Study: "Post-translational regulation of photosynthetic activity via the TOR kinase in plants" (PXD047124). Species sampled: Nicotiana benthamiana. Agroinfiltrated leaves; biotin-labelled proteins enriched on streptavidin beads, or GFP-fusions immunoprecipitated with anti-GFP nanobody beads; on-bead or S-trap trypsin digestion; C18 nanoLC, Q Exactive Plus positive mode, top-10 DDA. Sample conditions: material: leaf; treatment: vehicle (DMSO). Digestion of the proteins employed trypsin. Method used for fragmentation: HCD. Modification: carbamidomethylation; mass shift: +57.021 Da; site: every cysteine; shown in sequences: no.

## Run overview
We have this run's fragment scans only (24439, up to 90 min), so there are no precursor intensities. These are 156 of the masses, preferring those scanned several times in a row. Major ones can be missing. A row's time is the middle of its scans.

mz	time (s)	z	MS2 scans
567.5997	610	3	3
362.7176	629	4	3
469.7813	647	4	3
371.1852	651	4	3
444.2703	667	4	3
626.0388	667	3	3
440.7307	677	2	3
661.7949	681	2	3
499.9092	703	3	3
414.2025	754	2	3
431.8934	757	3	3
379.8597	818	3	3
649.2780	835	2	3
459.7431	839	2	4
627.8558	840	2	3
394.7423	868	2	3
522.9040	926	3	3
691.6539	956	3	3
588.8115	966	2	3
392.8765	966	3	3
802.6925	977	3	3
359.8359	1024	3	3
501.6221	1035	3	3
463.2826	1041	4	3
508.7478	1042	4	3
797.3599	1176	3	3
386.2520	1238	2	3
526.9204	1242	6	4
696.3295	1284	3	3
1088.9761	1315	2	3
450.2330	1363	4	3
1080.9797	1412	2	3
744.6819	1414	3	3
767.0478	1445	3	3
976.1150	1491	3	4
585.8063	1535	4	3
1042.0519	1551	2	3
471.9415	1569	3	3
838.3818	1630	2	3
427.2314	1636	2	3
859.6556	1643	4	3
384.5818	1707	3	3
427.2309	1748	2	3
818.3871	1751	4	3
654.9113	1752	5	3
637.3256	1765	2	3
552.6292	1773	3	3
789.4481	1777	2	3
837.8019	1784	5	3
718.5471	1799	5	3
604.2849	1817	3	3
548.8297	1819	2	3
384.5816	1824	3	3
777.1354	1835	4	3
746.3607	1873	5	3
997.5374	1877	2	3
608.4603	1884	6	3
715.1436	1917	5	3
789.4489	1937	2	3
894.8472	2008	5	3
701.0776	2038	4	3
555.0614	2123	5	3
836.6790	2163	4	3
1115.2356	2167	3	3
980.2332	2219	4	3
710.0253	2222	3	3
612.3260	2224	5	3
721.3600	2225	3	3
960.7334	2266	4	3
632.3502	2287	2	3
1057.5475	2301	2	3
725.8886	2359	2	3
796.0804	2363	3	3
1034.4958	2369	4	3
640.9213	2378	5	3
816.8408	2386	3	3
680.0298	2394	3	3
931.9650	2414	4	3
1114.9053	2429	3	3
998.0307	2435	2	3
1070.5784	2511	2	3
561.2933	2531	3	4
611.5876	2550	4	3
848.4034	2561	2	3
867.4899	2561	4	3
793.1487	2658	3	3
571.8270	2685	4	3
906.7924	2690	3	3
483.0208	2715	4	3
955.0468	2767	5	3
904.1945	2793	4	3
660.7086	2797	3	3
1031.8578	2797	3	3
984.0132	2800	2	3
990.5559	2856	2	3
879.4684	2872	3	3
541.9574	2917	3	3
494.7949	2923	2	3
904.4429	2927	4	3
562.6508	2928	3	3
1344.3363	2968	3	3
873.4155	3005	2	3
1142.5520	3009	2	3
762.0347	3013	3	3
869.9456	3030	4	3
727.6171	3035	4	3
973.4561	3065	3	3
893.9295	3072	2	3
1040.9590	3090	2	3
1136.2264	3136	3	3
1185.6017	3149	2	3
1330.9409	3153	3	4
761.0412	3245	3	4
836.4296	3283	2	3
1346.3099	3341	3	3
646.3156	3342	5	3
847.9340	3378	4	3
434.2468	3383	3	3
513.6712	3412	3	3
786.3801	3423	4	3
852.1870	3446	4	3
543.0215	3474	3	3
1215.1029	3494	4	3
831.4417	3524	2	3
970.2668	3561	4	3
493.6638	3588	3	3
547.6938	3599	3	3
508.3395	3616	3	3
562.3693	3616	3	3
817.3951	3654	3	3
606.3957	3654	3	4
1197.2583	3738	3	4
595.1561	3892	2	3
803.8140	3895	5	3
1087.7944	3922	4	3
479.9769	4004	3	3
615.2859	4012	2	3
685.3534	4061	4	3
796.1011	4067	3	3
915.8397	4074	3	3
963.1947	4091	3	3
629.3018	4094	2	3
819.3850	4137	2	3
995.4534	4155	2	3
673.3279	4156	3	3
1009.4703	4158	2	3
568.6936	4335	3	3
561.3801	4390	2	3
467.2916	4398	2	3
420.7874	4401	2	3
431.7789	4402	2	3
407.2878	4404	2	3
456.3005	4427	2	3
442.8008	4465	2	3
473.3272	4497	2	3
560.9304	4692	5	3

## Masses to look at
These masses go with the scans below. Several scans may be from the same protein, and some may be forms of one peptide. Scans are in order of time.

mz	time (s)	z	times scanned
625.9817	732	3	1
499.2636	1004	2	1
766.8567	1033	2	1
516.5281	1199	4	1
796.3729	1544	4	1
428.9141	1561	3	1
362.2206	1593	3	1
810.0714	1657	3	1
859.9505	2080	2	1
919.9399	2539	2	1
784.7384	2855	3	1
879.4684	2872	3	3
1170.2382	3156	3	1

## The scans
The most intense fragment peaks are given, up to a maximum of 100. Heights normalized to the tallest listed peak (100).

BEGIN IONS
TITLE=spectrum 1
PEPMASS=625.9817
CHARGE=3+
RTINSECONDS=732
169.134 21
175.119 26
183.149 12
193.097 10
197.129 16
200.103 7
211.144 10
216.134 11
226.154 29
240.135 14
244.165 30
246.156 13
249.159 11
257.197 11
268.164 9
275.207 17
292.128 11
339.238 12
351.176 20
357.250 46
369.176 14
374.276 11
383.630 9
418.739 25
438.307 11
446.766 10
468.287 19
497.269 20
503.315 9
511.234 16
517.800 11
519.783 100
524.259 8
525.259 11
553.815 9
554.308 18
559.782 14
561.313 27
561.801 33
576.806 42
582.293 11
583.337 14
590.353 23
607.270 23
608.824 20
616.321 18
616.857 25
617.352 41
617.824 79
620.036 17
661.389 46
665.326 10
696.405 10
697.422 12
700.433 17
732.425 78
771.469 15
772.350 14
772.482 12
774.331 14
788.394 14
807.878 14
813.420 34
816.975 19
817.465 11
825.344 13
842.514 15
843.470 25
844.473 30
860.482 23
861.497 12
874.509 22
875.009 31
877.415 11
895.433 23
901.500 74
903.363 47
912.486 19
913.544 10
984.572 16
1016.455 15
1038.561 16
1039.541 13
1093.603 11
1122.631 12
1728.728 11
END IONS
Peptide call: SKEENGEELQAASEVKK (prob. 99%)
Source protein: Nucleolar protein 56-like (LOC107763939, A0AC58TBR4, Nicotiana tabacum)
Annotation: 732.425 is y7, 903.363 is b8, 357.250 is y3-NH3, 661.389 is y6, 843.470 is y8-NH3, 860.482 is y8, 590.353 is y5, 616.321 is y11++, 275.207 is y2, 1016.455 is b9, 774.331 is b7, 216.134 is b2, 257.197 is y2-H2O, 374.276 is y3, 503.315 is y4

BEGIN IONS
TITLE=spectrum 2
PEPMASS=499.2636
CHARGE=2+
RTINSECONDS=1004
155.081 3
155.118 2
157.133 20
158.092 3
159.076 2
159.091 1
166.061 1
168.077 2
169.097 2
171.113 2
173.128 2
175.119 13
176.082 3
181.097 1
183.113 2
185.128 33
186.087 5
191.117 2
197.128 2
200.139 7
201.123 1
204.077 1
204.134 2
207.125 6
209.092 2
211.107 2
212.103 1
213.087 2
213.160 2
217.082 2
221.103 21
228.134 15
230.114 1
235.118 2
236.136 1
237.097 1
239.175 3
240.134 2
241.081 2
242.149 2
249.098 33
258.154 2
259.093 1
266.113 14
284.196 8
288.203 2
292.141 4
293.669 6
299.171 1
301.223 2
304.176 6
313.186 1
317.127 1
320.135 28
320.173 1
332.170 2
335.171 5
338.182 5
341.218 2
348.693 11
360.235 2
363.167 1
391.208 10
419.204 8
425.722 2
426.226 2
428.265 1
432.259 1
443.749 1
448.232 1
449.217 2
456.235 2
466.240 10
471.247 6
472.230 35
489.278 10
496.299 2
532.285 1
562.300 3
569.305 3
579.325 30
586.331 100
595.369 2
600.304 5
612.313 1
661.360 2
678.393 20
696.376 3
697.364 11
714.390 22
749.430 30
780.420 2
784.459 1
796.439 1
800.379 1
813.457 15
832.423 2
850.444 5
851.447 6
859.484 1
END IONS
Peptide call: (-17.03)-QHAVLQYR (prob. 99%)
Source protein: FHA domain-containing protein DDL isoform X1 (LOC104245935, A0A1U7YA21, Nicotiana sylvestris)
Annotation: 249.098 is b2, 749.430 is y6, 579.325 is y4, 320.135 is b3, 221.103 is a2, 678.393 is y5, 175.119 is y1, 391.208 is a4, 466.240 is y3, 419.204 is b4, 284.196 is internal AVL, 338.182 is y2, 292.141 is a3, 158.092 is y1-NH3, 562.300 is y4-NH3, 449.217 is y3-NH3, 341.218 is internal VLQ, 661.360 is y5-NH3, 532.285 is b5, 320.173 is y2-H2O, 443.749 is y7++, 448.232 is y3-H2O

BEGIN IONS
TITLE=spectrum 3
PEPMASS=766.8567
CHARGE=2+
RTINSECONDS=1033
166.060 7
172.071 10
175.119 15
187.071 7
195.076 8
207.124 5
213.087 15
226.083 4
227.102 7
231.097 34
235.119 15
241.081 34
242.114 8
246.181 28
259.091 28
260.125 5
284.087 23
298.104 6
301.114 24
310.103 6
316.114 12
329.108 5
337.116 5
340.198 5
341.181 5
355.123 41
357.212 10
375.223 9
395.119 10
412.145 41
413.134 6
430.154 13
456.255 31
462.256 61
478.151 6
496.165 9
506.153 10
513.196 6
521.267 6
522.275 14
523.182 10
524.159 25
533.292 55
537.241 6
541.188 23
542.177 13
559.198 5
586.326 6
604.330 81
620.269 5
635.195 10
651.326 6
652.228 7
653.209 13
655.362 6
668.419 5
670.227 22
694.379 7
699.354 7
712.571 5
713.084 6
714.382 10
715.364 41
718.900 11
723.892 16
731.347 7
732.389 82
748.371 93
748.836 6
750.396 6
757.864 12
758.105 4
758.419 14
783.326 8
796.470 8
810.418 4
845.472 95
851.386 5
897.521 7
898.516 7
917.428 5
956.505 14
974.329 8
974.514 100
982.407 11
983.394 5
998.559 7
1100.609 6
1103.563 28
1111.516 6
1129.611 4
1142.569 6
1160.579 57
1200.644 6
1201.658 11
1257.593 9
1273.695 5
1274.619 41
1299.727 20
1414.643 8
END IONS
Peptide call: EENGEELQAASEVK (prob. 99%)
Source protein: Nucleolar protein 56-like (LOC107763939, A0AC58TBR4, Nicotiana tabacum)
Annotation: 974.514 is y9, 845.472 is y8, 732.389 is y7, 604.330 is y6, 462.256 is y4, 1160.579 is y11, 533.292 is y5, 1274.619 is y12, 412.145 is b4-H2O, 715.364 is y7-NH3, 355.123 is b3-H2O, 231.097 is a2, 241.081 is b2-H2O, 259.091 is b2, 1103.563 is y10, 246.181 is y2, 301.114 is internal ENG, 541.188 is b5-H2O, 670.227 is b6-H2O, 956.505 is y9-H2O, 430.154 is b4, 542.177 is b5-NH3, 316.114 is internal GEE, 982.407 is b9-H2O, 357.212 is y3-H2O, 172.071 is internal NG, 714.382 is y7-H2O, 1257.593 is y12-NH3, 375.223 is y3, 187.071 is internal GE, 298.104 is internal GEE-H2O, 1142.569 is y11-H2O, 413.134 is b4-NH3, 559.198 is b5, 983.394 is b9-NH3

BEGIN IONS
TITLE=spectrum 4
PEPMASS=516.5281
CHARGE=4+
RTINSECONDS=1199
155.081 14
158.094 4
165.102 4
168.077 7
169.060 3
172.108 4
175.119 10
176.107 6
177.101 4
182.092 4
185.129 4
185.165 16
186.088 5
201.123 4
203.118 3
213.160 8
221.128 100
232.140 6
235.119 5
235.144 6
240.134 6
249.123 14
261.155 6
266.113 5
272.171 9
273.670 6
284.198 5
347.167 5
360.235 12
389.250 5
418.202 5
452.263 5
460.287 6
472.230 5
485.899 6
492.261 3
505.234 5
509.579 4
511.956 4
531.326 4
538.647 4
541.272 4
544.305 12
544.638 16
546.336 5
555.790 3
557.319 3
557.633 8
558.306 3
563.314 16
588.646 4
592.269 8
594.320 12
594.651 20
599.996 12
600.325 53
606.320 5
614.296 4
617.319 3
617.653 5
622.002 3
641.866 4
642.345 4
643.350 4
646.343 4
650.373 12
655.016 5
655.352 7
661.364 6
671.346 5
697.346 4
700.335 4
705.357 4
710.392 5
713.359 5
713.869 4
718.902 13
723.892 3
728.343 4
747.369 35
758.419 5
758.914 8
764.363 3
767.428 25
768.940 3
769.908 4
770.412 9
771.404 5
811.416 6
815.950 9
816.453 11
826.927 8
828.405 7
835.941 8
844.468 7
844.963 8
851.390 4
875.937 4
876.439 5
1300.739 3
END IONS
Peptide call: VIVEKPFGRDSESSAALTR as its M+1 isotope (prob. 90%)
Source protein: Glucose-6-phosphate 1-dehydrogenase, chloroplastic (Q43793, Nicotiana tabacum)
Annotation: 747.369 is y14++, 185.165 is a2, 175.119 is y1, 213.160 is b2, 655.352 is y18+++ isotope, 460.287 is y4, 811.416 is y15++, 876.439 is y16++ isotope, 617.653 is y17+++ isotope, 655.016 is y18+++, 389.250 is y3, 606.320 is b11-NH3++, 875.937 is y16++, 158.094 is y1-NH3, 713.869 is b13-H2O++, 531.326 is y5, 617.319 is y17+++

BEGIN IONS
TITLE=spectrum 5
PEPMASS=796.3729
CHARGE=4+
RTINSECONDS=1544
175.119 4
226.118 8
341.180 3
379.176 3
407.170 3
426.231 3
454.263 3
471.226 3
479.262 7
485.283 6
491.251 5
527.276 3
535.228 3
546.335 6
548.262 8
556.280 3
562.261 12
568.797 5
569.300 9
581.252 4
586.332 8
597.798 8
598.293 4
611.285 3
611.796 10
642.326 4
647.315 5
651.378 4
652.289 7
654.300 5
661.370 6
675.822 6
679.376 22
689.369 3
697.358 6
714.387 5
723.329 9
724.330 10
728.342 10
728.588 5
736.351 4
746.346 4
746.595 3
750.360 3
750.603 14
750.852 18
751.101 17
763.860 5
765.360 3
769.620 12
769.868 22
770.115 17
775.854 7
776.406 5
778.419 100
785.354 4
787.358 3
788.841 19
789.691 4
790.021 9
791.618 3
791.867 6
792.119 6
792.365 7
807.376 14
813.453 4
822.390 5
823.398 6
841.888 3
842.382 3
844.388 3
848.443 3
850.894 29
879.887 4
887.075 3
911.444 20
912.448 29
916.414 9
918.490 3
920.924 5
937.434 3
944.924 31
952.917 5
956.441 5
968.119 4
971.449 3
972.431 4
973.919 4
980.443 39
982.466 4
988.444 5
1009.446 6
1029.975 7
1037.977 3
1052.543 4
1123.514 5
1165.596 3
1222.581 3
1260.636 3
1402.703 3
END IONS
Peptide call: unidentified

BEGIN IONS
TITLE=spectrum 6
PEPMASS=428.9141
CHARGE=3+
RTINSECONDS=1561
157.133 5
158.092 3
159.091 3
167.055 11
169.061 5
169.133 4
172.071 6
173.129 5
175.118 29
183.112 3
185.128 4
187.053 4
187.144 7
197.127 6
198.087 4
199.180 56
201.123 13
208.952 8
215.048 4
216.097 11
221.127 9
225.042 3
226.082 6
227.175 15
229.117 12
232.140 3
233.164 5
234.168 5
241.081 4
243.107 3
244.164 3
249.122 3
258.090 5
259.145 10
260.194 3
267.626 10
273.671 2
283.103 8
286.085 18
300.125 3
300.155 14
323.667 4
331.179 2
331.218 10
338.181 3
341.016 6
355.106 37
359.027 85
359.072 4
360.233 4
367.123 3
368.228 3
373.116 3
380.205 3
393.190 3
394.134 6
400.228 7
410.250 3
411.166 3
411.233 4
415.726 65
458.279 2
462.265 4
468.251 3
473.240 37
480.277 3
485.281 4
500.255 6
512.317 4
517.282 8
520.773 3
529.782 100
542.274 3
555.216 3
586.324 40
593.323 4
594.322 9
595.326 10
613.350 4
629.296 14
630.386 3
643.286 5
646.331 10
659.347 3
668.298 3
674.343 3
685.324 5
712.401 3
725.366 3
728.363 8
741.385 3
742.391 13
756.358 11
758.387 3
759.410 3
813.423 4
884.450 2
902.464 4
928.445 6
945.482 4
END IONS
Peptide call: LLLDAIEGERR (prob. 99%)
Source protein: Glucose-6-phosphate 1-dehydrogenase, chloroplastic (Q43793, Nicotiana tabacum)
Annotation: 529.782 is y9++, 415.726 is y7++, 199.180 is a2, 586.324 is y10++, 473.240 is y8++, 175.118 is y1, 227.175 is b2, 629.296 is y5-NH3, 300.155 is internal LDA, 201.123 is internal LD-CO, 229.117 is internal LD, 259.145 is y4++, 331.218 is y2, 646.331 is y5, 517.282 is y4, 928.445 is y8-NH3, 500.255 is y4-NH3, 157.133 is internal AI-CO, 813.423 is y7-NH3, 323.667 is y5++, 185.128 is internal AI, 520.773 is y9-H2O++, 158.092 is y1-NH3, 759.410 is y6, 380.205 is y6++

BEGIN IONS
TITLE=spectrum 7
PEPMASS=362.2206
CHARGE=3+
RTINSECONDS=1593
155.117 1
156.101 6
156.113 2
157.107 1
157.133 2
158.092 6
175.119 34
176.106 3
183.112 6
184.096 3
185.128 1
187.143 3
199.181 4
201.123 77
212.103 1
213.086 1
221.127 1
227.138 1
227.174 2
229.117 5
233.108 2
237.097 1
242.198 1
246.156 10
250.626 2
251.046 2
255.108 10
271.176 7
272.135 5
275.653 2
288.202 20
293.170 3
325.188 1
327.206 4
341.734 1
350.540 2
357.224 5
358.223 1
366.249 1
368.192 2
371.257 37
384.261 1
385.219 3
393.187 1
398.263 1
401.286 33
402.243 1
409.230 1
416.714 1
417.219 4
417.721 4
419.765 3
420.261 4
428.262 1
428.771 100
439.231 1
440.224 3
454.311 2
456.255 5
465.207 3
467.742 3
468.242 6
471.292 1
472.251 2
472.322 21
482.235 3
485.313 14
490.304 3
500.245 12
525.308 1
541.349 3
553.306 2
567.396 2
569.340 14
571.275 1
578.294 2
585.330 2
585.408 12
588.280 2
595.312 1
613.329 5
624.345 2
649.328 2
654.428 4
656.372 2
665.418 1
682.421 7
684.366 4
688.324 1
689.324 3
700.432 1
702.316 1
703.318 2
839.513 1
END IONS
Peptide call: DLDRLALIR (prob. 99%)
Source protein: 28 kDa heat- and acid-stable phosphoprotein-like (LOC104239934, A0A1U7XTN3, Nicotiana sylvestris)
Annotation: 428.771 is y7++, 201.123 is a2, 371.257 is y6++, 175.119 is y1, 401.286 is y3, 472.322 is y4, 288.202 is y2, 485.313 is y8++, 500.245 is b4, 585.408 is y5, 271.176 is y2-NH3, 158.092 is y1-NH3, 229.117 is b2, 613.329 is b5, 456.255 is internal DRLA, 272.135 is internal DR, 684.366 is b6, 420.261 is y7-NH3++, 199.181 is internal LI-CO, 482.235 is b4-H2O, 385.219 is internal LDR, 419.765 is y7-H2O++, 585.330 is a5, 250.626 is b4++, 656.372 is a6, 454.311 is y4-H2O, 472.251 is a4, 157.133 is internal LA-CO, 227.174 is internal LI, 157.107 is y1-H2O, 185.128 is internal LA, 384.261 is y3-NH3, 839.513 is y7-NH3

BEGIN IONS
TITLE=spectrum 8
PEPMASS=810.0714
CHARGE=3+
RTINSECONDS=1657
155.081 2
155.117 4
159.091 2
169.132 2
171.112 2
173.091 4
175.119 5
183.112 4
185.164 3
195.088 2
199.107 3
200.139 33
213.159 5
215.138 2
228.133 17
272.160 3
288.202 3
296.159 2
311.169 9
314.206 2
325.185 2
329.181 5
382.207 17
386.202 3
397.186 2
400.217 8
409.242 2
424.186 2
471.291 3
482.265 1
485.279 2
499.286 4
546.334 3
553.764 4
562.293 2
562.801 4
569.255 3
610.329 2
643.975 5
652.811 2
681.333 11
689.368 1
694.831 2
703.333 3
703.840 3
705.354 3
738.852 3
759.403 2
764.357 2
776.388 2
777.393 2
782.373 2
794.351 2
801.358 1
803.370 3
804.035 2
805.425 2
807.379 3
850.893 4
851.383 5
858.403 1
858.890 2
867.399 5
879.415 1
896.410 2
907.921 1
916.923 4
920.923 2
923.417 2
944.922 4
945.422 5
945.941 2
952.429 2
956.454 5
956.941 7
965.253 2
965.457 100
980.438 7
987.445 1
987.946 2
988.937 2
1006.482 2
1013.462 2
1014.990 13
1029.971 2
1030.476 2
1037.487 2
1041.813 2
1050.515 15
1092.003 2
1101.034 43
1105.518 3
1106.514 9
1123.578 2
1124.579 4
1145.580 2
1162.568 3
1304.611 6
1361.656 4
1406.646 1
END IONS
Peptide call: NITAVPVQEDSEGLSEGERELR (prob. 99%)
Source protein: RNA cytidine acetyltransferase (LOC104248816, A0A1U7YH55, Nicotiana sylvestris)
Annotation: 965.457 is y17++, 1101.034 is y20++, 200.139 is a2, 382.207 is b4-H2O, 228.133 is b2, 1050.515 is y19++, 1014.990 is y18++, 681.333 is y12++, 311.169 is b3-H2O, 400.217 is b4, 956.941 is y17-NH3++, 956.454 is y17-H2O++, 867.399 is y15++, 329.181 is b3, 175.119 is y1, 1361.656 is y12, 916.923 is y16++, 173.091 is internal TA, 499.286 is b5, 288.202 is y2, 738.852 is y13++, 471.291 is a5, 803.370 is y14++, 569.255 is internal PVQED, 272.160 is internal TAV, 759.403 is y6, 1006.482 is b19++, 171.112 is internal AV, 1145.580 is y10, 858.890 is y15-NH3++, 325.185 is internal PVQ, 155.081 is internal TA-H2O, 215.138 is internal IT, 907.921 is y16-H2O++

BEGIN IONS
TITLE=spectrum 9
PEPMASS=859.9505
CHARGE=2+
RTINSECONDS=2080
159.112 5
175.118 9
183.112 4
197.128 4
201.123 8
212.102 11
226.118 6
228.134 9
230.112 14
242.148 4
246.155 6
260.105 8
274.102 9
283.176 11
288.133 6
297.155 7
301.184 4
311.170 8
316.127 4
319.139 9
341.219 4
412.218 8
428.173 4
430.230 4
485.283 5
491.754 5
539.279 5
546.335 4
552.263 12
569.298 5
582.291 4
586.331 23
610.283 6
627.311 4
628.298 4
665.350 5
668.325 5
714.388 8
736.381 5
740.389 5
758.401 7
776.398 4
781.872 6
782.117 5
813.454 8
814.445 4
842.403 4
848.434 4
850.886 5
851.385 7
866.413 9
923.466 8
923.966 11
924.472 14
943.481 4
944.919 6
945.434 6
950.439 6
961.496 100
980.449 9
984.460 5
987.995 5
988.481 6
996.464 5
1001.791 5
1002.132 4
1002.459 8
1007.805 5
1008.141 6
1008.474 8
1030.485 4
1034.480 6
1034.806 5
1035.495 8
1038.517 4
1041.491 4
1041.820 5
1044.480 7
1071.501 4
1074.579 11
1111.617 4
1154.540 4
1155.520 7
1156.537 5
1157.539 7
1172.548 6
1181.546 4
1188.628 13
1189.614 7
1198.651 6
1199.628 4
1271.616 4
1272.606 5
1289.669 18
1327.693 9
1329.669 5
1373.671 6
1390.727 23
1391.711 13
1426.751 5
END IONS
Peptide call: AGTVTTNIPQAIEEFK (prob. 99%)
Source protein: Ribosomal protein (LOC104235851, A0A1U7X7B8, Nicotiana sylvestris)
Annotation: 961.496 is y8, 1390.727 is y12, 1289.669 is y11, 230.112 is b3, 1188.628 is y10, 552.263 is y4, 212.102 is b3-H2O, 1074.579 is y9, 412.218 is b5-H2O, 311.170 is b4-H2O, 297.155 is internal PQA, 758.401 is b8, 665.350 is y5, 740.389 is b8-H2O, 668.325 is internal PQAIEE, 539.279 is internal PQAIE, 736.381 is y6, 943.481 is y8-H2O, 627.311 is b7-H2O, 628.298 is b7-NH3, 430.230 is b5

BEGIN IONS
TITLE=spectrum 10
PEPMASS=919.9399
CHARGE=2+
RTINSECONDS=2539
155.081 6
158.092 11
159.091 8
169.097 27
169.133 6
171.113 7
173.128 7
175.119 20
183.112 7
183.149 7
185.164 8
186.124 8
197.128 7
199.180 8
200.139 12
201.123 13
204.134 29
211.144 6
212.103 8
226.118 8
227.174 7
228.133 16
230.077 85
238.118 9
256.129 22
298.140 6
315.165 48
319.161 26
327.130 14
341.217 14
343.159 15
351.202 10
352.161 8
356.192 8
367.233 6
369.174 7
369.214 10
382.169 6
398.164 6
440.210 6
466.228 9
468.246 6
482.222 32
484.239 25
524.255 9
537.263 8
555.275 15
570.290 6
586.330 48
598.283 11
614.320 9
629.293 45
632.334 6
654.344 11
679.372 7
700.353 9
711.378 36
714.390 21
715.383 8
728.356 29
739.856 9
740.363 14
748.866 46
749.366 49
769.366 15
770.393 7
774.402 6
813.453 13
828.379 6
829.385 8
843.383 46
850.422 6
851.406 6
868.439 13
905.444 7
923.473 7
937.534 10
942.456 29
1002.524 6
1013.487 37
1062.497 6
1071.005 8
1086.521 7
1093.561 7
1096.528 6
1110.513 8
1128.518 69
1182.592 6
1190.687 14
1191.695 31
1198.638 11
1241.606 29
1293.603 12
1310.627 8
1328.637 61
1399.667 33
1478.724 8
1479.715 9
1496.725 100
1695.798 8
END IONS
Peptide call: GGDLPASLDAVDVFYDGK (prob. 99%)
Source protein: Thiamine biosynthetic bifunctional enzyme TH1, chloroplastic isoform X1 (LOC104218186, A0A1U7VPN3, Nicotiana sylvestris)
Annotation: 1496.725 is y14, 230.077 is b3, 1128.518 is y10, 1328.637 is y12, 749.366 is y14++ isotope, 315.165 is a4, 748.866 is y14++, 843.383 is y7, 629.293 is y5, 1013.487 is y9, 711.378 is b8, 1399.667 is y13, 482.222 is y4, 204.134 is y2, 728.356 is y6, 942.456 is y8, 1241.606 is y11, 169.097 is internal PA, 319.161 is y3, 484.239 is internal PASLD, 256.129 is internal PAS, 555.275 is internal PASLDA, 343.159 is b4, 740.363 is y14-NH3++, 201.123 is internal SL, 598.283 is b7, 369.214 is internal LPAS, 739.856 is y14-H2O++, 238.118 is internal PAS-H2O, 1479.715 is y14-NH3, 1478.724 is y14-H2O, 186.124 is y2-H2O, 1310.627 is y12-H2O, 1110.513 is y10-H2O, 173.128 is internal SL-CO, 183.112 is internal SL-H2O, 183.149 is internal LP-CO, 171.113 is internal AV, 440.210 is b5, 211.144 is internal LP, 570.290 is a7

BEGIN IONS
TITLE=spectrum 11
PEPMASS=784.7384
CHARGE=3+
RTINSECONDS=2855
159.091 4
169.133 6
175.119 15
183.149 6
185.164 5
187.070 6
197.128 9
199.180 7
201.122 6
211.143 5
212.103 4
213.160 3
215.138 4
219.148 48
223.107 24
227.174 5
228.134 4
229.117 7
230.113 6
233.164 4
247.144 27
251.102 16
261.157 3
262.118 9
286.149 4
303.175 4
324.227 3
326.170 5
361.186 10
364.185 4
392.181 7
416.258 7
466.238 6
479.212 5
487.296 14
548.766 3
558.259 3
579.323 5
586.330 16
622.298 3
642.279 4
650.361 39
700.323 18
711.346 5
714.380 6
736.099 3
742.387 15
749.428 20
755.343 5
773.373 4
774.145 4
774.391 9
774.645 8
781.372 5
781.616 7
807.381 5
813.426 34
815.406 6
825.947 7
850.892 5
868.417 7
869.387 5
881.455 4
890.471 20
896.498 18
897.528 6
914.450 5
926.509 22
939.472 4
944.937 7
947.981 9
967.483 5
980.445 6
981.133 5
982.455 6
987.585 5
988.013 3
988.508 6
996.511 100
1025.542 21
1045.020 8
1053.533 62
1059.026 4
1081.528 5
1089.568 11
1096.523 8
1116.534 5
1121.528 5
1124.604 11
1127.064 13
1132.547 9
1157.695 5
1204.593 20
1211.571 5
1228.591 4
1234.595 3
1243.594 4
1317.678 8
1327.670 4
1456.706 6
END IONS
Peptide call: VFNPDEQREIVEFVYALQR (prob. 99%)
Source protein: M6A demethylase (ALKB1, A0A8G0QBX5, Nicotiana benthamiana)
Annotation: 996.511 is y16++, 1053.533 is y17++, 219.148 is a2, 650.361 is y5, 247.144 is b2, 1025.542 is y8, 749.428 is y6, 890.471 is y14++, 896.498 is y7, 175.119 is y1, 487.296 is y4, 1127.064 is y18++, 1124.604 is y9, 361.186 is b3, 262.118 is internal FN, 947.981 is y15++, 1045.020 is y17-NH3++, 825.947 is y13++, 229.117 is internal VE, 416.258 is y3, 201.122 is internal VE-CO, 1456.706 is b12, 1211.571 is b10-NH3, 185.164 is internal IV-CO, 286.149 is y2-NH3, 1327.670 is b11, 881.455 is y14-H2O++, 303.175 is y2, 1228.591 is b10, 212.103 is internal NP, 939.472 is y15-NH3++, 558.259 is b9++, 213.160 is internal IV

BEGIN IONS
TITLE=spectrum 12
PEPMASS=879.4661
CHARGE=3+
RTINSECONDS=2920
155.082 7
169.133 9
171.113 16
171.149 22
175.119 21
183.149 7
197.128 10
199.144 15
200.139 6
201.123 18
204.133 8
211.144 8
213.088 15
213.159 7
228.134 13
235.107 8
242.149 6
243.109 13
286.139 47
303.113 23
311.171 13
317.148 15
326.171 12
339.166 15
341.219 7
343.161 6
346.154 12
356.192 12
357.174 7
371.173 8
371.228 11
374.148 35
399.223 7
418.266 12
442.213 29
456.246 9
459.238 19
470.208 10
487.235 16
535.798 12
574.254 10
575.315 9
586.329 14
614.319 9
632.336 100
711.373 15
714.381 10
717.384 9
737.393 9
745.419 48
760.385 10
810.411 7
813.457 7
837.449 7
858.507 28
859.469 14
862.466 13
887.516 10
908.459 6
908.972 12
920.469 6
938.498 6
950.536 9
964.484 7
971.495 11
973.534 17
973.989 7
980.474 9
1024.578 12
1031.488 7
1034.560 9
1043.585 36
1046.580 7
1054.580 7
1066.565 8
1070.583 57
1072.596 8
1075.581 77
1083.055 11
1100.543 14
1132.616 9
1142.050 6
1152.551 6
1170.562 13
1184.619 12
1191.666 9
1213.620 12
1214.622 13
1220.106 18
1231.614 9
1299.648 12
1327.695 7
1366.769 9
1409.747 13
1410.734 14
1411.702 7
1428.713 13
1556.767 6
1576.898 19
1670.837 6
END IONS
Peptide call: MGNALPLTDM(+15.99)PLGTAIHNIEITLGK (prob. 90%)
Source protein: Large ribosomal subunit protein uL2cz/uL2cy (rpl2-A, Q3C1N6, Nicotiana sylvestris)
Annotation: 1075.581 is y20++, 1043.585 is y20-CH4SO++, 374.148 is b4, 303.113 is b3, 459.238 is a5, 1576.898 is y15, 201.123 is y4-NH3++, 487.235 is b5, 862.466 is y16++, 243.109 is internal GNA, 1428.713 is b14, 346.154 is a4, 1024.578 is y9, 418.266 is y4, 356.192 is internal GNAL, 574.254 is internal PLTDM(+15.99), 470.208 is b5-NH3, 887.516 is y8, 1191.666 is y11-NH3, 1366.769 is y13, 980.474 is b19-NH3++, 1066.565 is y20-H2O++, 204.133 is y2

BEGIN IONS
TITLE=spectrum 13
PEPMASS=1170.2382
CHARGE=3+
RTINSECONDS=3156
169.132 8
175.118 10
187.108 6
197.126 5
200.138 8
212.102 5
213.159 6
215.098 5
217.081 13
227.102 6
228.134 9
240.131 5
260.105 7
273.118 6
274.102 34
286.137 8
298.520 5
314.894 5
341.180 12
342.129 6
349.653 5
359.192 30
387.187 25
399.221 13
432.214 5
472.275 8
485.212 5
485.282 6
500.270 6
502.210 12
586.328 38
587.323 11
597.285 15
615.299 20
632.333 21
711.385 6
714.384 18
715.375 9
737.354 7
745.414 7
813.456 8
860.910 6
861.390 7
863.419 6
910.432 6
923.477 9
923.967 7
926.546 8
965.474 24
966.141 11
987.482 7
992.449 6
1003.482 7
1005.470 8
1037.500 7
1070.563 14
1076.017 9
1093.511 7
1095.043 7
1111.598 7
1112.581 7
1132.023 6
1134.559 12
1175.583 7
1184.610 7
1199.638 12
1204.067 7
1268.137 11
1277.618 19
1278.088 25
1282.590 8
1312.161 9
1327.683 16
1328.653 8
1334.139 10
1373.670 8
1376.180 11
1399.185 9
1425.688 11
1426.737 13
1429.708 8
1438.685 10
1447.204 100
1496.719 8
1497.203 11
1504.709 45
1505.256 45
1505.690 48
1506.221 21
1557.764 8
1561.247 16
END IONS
Peptide call: TDGLLDPELFQQFAIVDREADFENALQNGGGK as its M+1 isotope (prob. 90%)
Source protein: RNA cytidine acetyltransferase (LOC104248816, A0A1U7YH55, Nicotiana sylvestris)
Annotation: 1447.204 is y26++, 1504.709 is b13, 274.102 is b3, 359.192 is a4, 387.187 is b4, 615.299 is b6, 1277.618 is y23++, 1561.247 is y28++, 597.285 is b6-H2O, 217.081 is b2, 399.221 is internal DGLL, 1134.559 is y11, 1334.139 is y24++, 1438.685 is y26-NH3++, 1076.017 is y20++, 472.275 is a5, 1557.764 is b14-H2O, 1373.670 is b24-H2O++, 286.137 is internal DGL, 1204.067 is y22++, 987.482 is y10, 910.432 is y17++, 342.129 is internal DPE, 500.270 is b5, 860.910 is y16++, 187.108 is y2-NH3, 432.214 is y5

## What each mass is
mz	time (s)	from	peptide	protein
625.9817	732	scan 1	SKEENGEELQAASEVKK	Nucleolar protein 56-like (A0AC58TBR4)
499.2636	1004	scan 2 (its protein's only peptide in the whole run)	(-17.03)-QHAVLQYR	FHA domain-containing protein DDL isoform X1 (A0A1U7YA21) (rests on one peptide)
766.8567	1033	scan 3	EENGEELQAASEVK	Nucleolar protein 56-like (A0AC58TBR4)
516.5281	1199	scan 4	VIVEKPFGRDSESSAALTR as its M+1 isotope	Glucose-6-phosphate 1-dehydrogenase, chloroplastic (Q43793)
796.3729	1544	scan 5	not assigned	-
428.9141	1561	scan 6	LLLDAIEGERR	Glucose-6-phosphate 1-dehydrogenase, chloroplastic (Q43793)
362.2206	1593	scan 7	DLDRLALIR	28 kDa heat- and acid-stable phosphoprotein-like (A0A1U7XTN3)
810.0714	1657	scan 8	NITAVPVQEDSEGLSEGERELR	RNA cytidine acetyltransferase (A0A1U7YH55)
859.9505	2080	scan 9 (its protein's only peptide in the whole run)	AGTVTTNIPQAIEEFK	Ribosomal protein (A0A1U7X7B8) (rests on one peptide)
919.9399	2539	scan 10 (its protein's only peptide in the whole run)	GGDLPASLDAVDVFYDGK	Thiamine biosynthetic bifunctional enzyme TH1, chloroplastic isoform X1 (A0A1U7VPN3) (rests on one peptide)
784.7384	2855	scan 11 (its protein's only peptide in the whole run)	VFNPDEQREIVEFVYALQR	ALKB1 (rests on one peptide)
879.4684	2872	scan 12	MGNALPLTDM(+15.99)PLGTAIHNIEITLGK	rpl2-A
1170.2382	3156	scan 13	TDGLLDPELFQQFAIVDREADFENALQNGGGK as its M+1 isotope	RNA cytidine acetyltransferase (A0A1U7YH55)

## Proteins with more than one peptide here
- Scans 1 and 3: 2 peptides of Nucleolar protein 56-like (LOC107763939, A0AC58TBR4, Nicotiana tabacum). These scans cover residues 519-535 of its 546 residues.
- Scans 4 and 6: 2 peptides of Glucose-6-phosphate 1-dehydrogenase, chloroplastic (Q43793, Nicotiana tabacum). These scans cover residues 249-267 and 526-536 of its 593 residues.
- Scans 8 and 13: 2 peptides of RNA cytidine acetyltransferase (LOC104248816, A0A1U7YH55, Nicotiana sylvestris). These scans cover residues 214-235 and 953-984 of its 1030 residues.